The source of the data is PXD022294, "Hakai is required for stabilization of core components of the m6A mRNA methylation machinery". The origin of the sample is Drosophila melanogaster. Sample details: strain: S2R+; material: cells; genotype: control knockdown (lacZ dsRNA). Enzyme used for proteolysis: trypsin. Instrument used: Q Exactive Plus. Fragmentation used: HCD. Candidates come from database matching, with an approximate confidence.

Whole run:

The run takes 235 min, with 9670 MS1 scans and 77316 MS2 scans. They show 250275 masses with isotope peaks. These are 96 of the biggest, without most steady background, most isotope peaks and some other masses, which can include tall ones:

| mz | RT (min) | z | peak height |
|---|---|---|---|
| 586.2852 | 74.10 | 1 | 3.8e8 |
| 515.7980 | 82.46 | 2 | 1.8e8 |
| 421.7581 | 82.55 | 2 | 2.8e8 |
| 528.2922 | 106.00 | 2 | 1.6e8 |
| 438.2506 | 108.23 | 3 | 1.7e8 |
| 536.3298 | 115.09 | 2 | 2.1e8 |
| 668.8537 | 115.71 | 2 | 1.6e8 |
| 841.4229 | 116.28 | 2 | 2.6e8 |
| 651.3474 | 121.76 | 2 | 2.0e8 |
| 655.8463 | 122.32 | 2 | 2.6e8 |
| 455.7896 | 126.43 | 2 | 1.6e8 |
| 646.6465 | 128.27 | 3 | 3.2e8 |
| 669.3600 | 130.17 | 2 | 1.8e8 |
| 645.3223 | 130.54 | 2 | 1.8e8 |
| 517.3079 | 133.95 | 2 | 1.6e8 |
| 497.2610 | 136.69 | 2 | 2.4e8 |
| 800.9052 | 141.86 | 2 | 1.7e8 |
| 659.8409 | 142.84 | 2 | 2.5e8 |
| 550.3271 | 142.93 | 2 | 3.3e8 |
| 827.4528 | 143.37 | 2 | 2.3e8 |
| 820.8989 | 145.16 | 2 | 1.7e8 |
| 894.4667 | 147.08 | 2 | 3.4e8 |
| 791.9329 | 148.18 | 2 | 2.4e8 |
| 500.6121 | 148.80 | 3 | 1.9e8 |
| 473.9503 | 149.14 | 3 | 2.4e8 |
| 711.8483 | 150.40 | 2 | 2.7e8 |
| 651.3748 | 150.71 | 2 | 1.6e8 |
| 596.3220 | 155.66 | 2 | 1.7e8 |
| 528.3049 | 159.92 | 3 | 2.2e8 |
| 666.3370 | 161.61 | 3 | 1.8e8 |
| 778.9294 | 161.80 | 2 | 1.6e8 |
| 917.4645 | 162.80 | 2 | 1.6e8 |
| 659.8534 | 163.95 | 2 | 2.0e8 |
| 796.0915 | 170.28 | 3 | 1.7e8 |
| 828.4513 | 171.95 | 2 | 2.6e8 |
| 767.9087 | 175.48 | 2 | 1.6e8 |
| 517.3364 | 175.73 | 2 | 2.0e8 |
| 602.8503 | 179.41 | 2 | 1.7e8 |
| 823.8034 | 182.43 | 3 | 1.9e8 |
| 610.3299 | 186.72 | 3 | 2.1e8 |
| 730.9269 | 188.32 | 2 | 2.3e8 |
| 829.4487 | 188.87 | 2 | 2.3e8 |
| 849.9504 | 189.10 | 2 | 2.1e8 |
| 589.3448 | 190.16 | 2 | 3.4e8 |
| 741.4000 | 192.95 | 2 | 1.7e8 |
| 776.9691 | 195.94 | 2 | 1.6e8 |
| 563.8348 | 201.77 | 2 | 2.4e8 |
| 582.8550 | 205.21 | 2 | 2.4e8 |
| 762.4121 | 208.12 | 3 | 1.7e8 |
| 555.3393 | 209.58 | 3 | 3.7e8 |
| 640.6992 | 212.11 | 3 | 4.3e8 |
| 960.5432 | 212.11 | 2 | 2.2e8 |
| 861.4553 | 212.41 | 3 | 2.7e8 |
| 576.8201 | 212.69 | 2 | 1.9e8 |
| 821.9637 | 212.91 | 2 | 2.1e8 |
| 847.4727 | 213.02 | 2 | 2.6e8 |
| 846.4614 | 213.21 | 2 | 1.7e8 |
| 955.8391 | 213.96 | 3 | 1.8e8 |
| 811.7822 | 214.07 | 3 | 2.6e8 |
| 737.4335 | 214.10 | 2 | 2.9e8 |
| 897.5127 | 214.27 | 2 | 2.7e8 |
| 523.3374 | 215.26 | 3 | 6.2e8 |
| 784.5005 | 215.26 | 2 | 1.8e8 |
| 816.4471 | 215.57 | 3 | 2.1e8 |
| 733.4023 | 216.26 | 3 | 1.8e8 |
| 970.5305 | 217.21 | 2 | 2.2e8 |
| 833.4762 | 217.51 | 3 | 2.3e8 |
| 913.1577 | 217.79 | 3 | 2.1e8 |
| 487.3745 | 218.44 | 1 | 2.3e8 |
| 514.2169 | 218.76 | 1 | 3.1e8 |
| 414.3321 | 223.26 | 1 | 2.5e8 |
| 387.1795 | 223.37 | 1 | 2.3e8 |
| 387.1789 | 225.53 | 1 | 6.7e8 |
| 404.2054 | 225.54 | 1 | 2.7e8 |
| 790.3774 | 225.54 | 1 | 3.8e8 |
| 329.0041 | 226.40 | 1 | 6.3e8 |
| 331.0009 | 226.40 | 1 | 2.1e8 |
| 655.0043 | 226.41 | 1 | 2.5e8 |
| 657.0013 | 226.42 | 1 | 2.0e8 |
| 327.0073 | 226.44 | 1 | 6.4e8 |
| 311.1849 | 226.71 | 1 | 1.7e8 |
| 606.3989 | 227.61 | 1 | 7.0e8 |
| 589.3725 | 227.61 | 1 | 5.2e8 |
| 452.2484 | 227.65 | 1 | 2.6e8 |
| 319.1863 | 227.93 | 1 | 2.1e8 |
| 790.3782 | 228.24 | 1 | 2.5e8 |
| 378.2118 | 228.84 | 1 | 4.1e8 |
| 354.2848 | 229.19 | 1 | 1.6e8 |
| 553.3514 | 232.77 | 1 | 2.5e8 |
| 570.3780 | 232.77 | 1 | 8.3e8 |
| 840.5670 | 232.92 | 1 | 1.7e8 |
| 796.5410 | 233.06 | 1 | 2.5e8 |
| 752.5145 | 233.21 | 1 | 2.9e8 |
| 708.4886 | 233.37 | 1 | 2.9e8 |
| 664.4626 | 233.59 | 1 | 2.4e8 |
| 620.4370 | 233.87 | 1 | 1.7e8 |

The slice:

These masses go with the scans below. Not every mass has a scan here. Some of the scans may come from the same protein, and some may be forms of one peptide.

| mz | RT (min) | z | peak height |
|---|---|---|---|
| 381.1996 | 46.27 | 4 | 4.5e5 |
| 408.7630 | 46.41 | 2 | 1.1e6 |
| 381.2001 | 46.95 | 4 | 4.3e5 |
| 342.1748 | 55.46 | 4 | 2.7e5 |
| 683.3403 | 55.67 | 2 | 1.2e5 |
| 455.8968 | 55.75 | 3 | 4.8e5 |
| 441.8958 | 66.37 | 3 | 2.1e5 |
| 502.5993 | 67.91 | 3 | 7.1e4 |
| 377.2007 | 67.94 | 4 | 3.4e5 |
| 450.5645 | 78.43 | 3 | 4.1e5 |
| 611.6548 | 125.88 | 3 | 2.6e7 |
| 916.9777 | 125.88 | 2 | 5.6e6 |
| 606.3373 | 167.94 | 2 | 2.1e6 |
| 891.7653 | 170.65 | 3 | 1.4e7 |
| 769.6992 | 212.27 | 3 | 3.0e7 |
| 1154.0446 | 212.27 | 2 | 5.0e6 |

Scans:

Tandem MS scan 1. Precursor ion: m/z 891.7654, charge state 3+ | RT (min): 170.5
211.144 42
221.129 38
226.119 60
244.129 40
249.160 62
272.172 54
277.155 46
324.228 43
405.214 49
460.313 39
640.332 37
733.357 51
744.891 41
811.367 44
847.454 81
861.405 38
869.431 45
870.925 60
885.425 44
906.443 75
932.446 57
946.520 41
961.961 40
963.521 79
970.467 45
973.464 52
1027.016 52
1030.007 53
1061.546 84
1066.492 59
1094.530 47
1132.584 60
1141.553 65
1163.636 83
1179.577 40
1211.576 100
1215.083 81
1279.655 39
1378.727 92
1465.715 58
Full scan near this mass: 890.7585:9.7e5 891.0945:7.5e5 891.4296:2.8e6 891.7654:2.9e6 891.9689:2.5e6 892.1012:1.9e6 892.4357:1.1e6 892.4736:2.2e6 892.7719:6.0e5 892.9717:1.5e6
Ranked matches:
#1 DKFNDLQAFQGEFADVSKEEQVK via the M+1 peak, probability 99%
Peak identities:
m/z 226.119: b2-H2O
m/z 244.129: b2
m/z 640.332: y11++
m/z 733.357: b6
m/z 847.454: y7
m/z 861.405: b7
m/z 870.925: y15++
m/z 885.425: precursor-H2O+++
m/z 906.443: y16++
m/z 932.446: b8
m/z 946.520: y8
m/z 961.961: y17-NH3++
m/z 970.467: y17++
m/z 1027.016: y18++
m/z 1061.546: y9
m/z 1132.584: y10
m/z 1141.553: y20++
m/z 1215.083: y21++
m/z 1279.655: y11
m/z 1465.715: y13

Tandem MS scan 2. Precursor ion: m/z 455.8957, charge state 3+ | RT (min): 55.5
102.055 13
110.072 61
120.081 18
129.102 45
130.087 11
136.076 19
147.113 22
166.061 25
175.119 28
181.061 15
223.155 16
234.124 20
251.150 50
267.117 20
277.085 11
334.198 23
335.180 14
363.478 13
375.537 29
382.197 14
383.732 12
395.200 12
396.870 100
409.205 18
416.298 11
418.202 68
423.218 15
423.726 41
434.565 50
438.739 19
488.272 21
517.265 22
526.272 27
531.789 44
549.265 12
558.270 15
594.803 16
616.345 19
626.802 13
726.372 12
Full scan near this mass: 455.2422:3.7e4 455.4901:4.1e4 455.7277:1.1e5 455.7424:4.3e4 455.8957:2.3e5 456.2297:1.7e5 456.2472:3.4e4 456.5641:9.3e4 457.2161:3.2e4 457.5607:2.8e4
Ranked matches:
#1 LHEM[+15.9949]LGPHM[+15.9949]LR, probability 99%
Peak identities:
m/z 102.055: imm E
m/z 110.072: imm H
m/z 175.119: y1
m/z 223.155: a2
m/z 251.150: b2
m/z 335.180: y5++
m/z 418.202: y10+++
m/z 434.565: precursor-CH4SO+++
m/z 526.272: y9-CH4SO++
m/z 549.265: y9-H2O++
m/z 558.270: y9++
m/z 594.803: y10-CH4SO++
m/z 626.802: y10++
m/z 726.372: y6

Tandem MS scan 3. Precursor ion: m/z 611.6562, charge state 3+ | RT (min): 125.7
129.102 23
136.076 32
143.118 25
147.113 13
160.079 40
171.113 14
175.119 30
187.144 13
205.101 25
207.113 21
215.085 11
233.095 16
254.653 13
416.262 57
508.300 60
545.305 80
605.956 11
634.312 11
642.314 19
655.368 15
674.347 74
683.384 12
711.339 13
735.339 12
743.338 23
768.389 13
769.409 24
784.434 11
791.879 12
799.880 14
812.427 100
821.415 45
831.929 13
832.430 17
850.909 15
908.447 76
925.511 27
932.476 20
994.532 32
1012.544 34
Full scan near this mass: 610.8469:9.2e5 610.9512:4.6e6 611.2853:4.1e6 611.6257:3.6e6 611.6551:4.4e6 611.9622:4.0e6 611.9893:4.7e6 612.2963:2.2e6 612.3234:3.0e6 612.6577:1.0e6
Ranked matches:
#1 AVIRENELSFEEGAIR, probability 99%
Peak identities:
m/z 143.118: a2
m/z 171.113: b2
m/z 175.119: y1
m/z 416.262: y4
m/z 545.305: y5
m/z 674.347: y6
m/z 683.384: b6
m/z 784.434: a7
m/z 812.427: b7
m/z 821.415: y7
m/z 831.929: y14++
m/z 832.430: y14++ isotope
m/z 908.447: y8
m/z 925.511: b8
m/z 994.532: b9-H2O
m/z 1012.544: b9
Likely co-fragmented peptide: QKDWDEVYNFPHVR (3+), giving y4 508.300, y5 655.368, y6 769.409, y7 932.476

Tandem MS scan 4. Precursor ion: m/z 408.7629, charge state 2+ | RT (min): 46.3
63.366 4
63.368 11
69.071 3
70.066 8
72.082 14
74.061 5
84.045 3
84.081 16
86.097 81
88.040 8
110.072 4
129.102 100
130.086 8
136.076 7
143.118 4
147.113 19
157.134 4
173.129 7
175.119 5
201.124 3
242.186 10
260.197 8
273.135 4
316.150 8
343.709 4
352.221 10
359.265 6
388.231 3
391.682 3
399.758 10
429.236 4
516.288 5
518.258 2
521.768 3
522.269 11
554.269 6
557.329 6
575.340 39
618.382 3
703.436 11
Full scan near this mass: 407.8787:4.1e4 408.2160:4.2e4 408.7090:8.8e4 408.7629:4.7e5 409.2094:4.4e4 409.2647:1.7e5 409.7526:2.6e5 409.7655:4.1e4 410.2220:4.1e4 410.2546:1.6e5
Ranked matches:
#1 LKTDVLK, probability 80%
Peak identities:
m/z 72.082: imm V
m/z 74.061: imm T
m/z 84.081: imm K-NH3
m/z 86.097: imm L/I
m/z 88.040: imm D
m/z 129.102: y1-H2O
m/z 130.086: y1-NH3
m/z 147.113: y1
m/z 242.186: b2
m/z 260.197: y2
m/z 316.150: internal TDV
m/z 343.709: y6-NH3++
m/z 352.221: y6++
m/z 359.265: y3
m/z 399.758: precursor-H2O++
m/z 429.236: internal TDVL
m/z 557.329: b5
m/z 575.340: y5
m/z 703.436: y6

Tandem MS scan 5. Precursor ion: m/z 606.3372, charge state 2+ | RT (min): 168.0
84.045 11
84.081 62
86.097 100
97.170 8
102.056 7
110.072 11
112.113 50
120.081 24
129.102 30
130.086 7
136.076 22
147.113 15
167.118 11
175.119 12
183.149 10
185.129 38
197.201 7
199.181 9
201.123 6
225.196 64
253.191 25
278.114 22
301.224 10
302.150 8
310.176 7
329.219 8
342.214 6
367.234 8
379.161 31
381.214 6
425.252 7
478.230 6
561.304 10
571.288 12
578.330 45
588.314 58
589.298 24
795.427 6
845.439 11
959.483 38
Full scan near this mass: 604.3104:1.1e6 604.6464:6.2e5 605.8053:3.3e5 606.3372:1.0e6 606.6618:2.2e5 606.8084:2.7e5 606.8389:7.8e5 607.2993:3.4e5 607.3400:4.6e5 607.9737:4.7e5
Ranked matches:
#1 [+26.0157]-ILNSYTIAYK, probability 85%
Peak identities:
m/z 84.081: imm K-NH3
m/z 86.097: imm L/I
m/z 112.113: a1
m/z 129.102: y1-H2O
m/z 130.086: y1-NH3
m/z 136.076: imm Y
m/z 147.113: y1
m/z 185.129: internal IA
m/z 225.196: a2
m/z 253.191: b2
m/z 310.176: y2
m/z 367.234: b3
m/z 381.214: y3
m/z 478.230: internal LNSY
m/z 845.439: y7
m/z 959.483: y8

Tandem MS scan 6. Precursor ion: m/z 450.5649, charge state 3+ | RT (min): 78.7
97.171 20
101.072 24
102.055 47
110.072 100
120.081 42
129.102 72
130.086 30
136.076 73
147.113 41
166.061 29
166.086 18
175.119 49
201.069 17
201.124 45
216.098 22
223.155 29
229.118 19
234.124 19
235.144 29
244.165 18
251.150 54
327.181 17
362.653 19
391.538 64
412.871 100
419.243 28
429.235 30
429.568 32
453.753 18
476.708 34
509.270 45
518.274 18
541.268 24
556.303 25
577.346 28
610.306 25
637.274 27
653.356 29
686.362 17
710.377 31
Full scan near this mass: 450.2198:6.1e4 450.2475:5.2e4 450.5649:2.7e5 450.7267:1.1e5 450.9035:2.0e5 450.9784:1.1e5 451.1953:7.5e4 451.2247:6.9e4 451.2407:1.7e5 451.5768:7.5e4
Compared with scan 2, this peptide measures about 15.99 Da lighter. The peaks in common include scan 2's b2 and y1. Shifted by that mass, divided by the ion's charge: that scan's y5++ to 327.181, y6 to 710.377, y10+++ to 412.871.
Ranked matches:
#1 LHEM[+15.9949]LGPHMLR, probability 99%
Peak identities:
m/z 102.055: imm E
m/z 110.072: imm H
m/z 175.119: y1
m/z 223.155: a2
m/z 251.150: b2
m/z 327.181: y5++
m/z 412.871: y10+++
m/z 419.243: y3
m/z 429.235: precursor-CH4SO+++
m/z 429.568: precursor-CH4SO+++ isotope
m/z 541.268: y9-H2O++
m/z 556.303: y4
m/z 653.356: y5
m/z 710.377: y6

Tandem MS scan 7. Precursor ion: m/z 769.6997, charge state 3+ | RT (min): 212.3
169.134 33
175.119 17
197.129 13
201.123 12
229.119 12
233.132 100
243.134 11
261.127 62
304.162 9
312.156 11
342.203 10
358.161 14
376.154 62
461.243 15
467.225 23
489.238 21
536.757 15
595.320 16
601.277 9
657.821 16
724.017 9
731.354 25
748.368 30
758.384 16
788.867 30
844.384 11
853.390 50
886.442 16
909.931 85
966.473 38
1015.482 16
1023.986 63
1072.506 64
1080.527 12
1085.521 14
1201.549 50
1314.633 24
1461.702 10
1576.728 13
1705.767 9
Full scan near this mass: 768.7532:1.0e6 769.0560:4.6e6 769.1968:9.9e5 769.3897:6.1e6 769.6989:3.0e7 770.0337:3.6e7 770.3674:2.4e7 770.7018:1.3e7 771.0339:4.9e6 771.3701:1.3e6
Ranked matches:
#1 M[+15.9949]LDILEDFLEGEQYKYER, probability 99%
Peak identities:
m/z 175.119: y1
m/z 197.129: b2-CH4SO
m/z 201.123: internal LD-CO
m/z 229.119: internal LD
m/z 233.132: a2
m/z 243.134: internal LE
m/z 261.127: b2
m/z 304.162: y2
m/z 312.156: b3-CH4SO
m/z 342.203: internal LDI
m/z 358.161: internal LED
m/z 376.154: b3
m/z 461.243: a4
m/z 467.225: y3
m/z 489.238: b4
m/z 536.757: y8++
m/z 595.320: y4
m/z 601.277: y9++
m/z 657.821: y10++
m/z 748.368: precursor-CH4SO+++
m/z 758.384: y5
m/z 788.867: y12++
m/z 844.384: y13-H2O++
m/z 853.390: y13++
m/z 886.442: y6
m/z 909.931: y14++
m/z 966.473: y15++
m/z 1015.482: y7
m/z 1023.986: y16++
m/z 1072.506: y8
m/z 1080.527: y17++
m/z 1201.549: y9
m/z 1314.633: y10
m/z 1461.702: y11
m/z 1576.728: y12
m/z 1705.767: y13

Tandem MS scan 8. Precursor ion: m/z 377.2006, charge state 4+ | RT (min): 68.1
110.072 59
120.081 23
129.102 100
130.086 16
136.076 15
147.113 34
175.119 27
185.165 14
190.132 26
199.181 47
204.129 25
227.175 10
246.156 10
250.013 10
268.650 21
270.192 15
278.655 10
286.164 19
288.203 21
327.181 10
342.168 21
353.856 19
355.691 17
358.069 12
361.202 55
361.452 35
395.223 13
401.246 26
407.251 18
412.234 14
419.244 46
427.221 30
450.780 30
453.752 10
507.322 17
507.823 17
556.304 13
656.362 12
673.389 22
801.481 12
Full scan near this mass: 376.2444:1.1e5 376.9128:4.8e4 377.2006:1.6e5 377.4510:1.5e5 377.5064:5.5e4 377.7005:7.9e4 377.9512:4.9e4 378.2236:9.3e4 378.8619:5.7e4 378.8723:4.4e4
Against scan 6, the neutral mass is about 156.10 Da heavier. Recurring here: scan 6's y1, y3, y4 and y5++. Moved by the same mass: that scan's b2 to 407.251 (b3 here).
Ranked matches:
#1 RLHEM[+15.9949]LGPHMLR, probability 99%
Peak identities:
m/z 110.072: imm H
m/z 175.119: y1
m/z 204.129: b3++
m/z 268.650: b4++
m/z 270.192: b2
m/z 278.655: y4++
m/z 288.203: y2
m/z 327.181: y5++
m/z 342.168: b5++
m/z 355.691: y6++
m/z 361.202: precursor-CH4SO++++
m/z 361.452: precursor-CH4SO++++ isotope
m/z 407.251: b3
m/z 412.234: y7++
m/z 419.244: y3
m/z 427.221: b7++
m/z 556.304: y4

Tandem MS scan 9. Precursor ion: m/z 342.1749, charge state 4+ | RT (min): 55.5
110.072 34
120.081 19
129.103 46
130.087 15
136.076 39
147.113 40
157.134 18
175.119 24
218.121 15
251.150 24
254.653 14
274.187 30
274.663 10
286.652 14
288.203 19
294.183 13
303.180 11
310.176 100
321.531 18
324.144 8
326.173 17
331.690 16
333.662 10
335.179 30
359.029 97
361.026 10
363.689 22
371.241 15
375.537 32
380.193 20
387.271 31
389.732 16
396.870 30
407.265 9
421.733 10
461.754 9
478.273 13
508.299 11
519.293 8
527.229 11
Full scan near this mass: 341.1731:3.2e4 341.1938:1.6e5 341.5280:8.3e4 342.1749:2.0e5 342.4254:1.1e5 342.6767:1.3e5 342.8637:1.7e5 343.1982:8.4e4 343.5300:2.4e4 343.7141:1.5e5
Same neutral mass as scan 2, in a different charge state and at about the same time. The peaks in common include that scan's b2, y1 and y5++.
Ranked matches:
#1 LHEM[+15.9949]LGPHM[+15.9949]LR, probability 99%
Peak identities:
m/z 110.072: imm H
m/z 175.119: y1
m/z 218.121: y3++
m/z 251.150: b2
m/z 254.653: y4-CH4SO++
m/z 286.652: y4++
m/z 288.203: y2
m/z 303.180: y5-CH4SO++
m/z 326.173: precursor-CH4SO++++
m/z 331.690: y6-CH4SO++
m/z 335.179: y5++
m/z 363.689: y6++
m/z 371.241: y3-CH4SO
m/z 380.193: b3
m/z 508.299: y4-CH4SO
m/z 527.229: b4

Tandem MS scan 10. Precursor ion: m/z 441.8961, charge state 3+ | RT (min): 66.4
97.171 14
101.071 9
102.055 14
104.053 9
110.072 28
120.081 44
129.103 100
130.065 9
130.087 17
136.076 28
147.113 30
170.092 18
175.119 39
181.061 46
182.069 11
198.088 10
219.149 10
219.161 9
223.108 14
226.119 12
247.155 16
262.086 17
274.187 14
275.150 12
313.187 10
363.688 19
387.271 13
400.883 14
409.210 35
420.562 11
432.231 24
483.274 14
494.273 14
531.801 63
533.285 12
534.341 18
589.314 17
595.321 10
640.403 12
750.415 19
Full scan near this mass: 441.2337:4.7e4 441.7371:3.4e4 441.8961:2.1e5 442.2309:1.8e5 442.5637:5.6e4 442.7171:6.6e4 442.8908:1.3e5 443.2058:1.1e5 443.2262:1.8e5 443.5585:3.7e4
Ranked matches:
#1 NM[+15.9949]PSKSEFIVR, probability 99%
Peak identities:
m/z 102.055: imm E
m/z 104.053: imm M
m/z 120.081: imm F
m/z 175.119: y1
m/z 198.088: b2-CH4SO
m/z 262.086: b2
m/z 274.187: y2
m/z 313.187: internal PSK
m/z 387.271: y3
m/z 420.562: precursor-CH4SO+++
m/z 483.274: y8++
m/z 531.801: y9++
m/z 534.341: y4
m/z 750.415: y6

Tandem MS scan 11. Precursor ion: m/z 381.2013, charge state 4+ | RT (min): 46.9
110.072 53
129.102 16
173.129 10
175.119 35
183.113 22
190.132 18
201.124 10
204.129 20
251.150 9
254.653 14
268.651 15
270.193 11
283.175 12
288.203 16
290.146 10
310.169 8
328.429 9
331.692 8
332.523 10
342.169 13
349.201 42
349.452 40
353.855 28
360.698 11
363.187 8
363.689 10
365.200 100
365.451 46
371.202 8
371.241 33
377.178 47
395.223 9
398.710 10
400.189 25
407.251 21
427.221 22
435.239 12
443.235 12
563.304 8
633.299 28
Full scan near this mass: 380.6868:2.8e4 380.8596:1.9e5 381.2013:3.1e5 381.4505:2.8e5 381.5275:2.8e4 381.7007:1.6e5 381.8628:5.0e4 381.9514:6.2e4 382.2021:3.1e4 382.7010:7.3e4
Compared with scan 8, the neutral mass is about 16.00 Da heavier. The peaks in common include scan 8's b2, b3, b3++, b4++, b5++, b7++, y1 and y2. Moved by the same mass, divided by the ion's charge: scan 8's y3 to 435.239, y6++ to 363.689.
Ranked matches:
#1 RLHEM[+15.9949]LGPHM[+15.9949]LR, probability 99%
Peak identities:
m/z 110.072: imm H
m/z 175.119: y1
m/z 204.129: b3++
m/z 268.651: b4++
m/z 270.193: b2
m/z 288.203: y2
m/z 331.692: y6-CH4SO++
m/z 342.169: b5++
m/z 363.187: b9+++
m/z 363.689: y6++
m/z 365.200: precursor-CH4SO++++
m/z 365.451: precursor-CH4SO++++ isotope
m/z 371.241: y3-CH4SO
m/z 398.710: b6++
m/z 407.251: b3
m/z 427.221: b7++
m/z 435.239: y3

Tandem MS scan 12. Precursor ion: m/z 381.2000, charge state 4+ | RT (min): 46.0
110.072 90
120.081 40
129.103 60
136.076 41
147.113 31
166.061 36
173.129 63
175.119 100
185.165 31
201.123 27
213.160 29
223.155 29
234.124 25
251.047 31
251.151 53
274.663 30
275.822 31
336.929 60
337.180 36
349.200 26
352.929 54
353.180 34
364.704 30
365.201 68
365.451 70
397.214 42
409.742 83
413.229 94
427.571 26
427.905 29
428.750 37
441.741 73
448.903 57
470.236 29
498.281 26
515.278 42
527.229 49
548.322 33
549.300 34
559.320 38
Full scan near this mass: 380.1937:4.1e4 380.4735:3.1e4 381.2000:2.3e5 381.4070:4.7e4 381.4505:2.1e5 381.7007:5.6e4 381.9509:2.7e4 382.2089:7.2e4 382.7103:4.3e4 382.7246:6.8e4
Relative to scan 9, the neutral mass is about 156.10 Da heavier. Shared peaks include that scan's b2, b4 and y1. Shifted by that mass, divided by the ion's charge: that scan's y4++ to 364.704 (y5++ here), y5++ to 413.229 (y6++ here), y6++ to 441.741 (y7++ here).
Ranked matches:
#1 LHEM[+15.9949]LGPHM[+15.9949]LRR, probability 99%
Peak identities:
m/z 110.072: imm H
m/z 175.119: y1
m/z 223.155: a2
m/z 251.151: b2
m/z 275.822: y6+++
m/z 352.929: y11++++
m/z 353.180: y11++++ isotope
m/z 364.704: y5++
m/z 365.201: precursor-CH4SO++++
m/z 365.451: precursor-CH4SO++++ isotope
m/z 409.742: y7-CH4SO++
m/z 413.229: y6++
m/z 441.741: y7++
m/z 470.236: y11+++
m/z 498.281: y8++
m/z 527.229: b4

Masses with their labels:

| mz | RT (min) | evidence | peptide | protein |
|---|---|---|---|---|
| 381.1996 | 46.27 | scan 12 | LHEM[+15.9949]LGPHM[+15.9949]LRR | Mi-2 |
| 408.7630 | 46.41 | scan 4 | LKTDVLK (uncertain) | Mi-2, if the peptide is right |
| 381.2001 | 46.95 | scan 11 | RLHEM[+15.9949]LGPHM[+15.9949]LR | Mi-2 |
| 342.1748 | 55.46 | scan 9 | LHEM[+15.9949]LGPHM[+15.9949]LR | Mi-2 |
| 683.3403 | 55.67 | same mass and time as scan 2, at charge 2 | LHEM[+15.9949]LGPHM[+15.9949]LR | Mi-2 |
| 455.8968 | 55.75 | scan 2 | LHEM[+15.9949]LGPHM[+15.9949]LR | Mi-2 |
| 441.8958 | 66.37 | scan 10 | NM[+15.9949]PSKSEFIVR | Mi-2 |
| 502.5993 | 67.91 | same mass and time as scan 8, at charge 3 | RLHEM[+15.9949]LGPHMLR | Mi-2 |
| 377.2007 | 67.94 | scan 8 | RLHEM[+15.9949]LGPHMLR | Mi-2 |
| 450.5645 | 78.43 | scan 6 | LHEM[+15.9949]LGPHMLR | Mi-2 |
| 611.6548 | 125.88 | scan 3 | AVIRENELSFEEGAIR | Mi-2 |
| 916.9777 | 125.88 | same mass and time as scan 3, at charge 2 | AVIRENELSFEEGAIR | Mi-2 |
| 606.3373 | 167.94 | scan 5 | [+26.0157]-ILNSYTIAYK | Mi-2 |
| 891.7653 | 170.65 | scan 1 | DKFNDLQAFQGEFADVSKEEQVK via the M+1 peak | Mi-2 |
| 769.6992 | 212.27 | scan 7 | M[+15.9949]LDILEDFLEGEQYKYER | Mi-2 |
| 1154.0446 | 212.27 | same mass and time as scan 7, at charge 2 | M[+15.9949]LDILEDFLEGEQYKYER | Mi-2 |

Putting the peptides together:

- Scans 1, 2, 3, 5, 6, 7, 8, 9, 10, 11 and 12: 8 peptides of Chromodomain-helicase-DNA-binding protein Mi-2 homolog (Mi-2, O97159). These scans cover residues 818-833, 890-899, 924-959, 967-977 and 1080-1097 of its 1982 residues. Scan 4 may belong here too.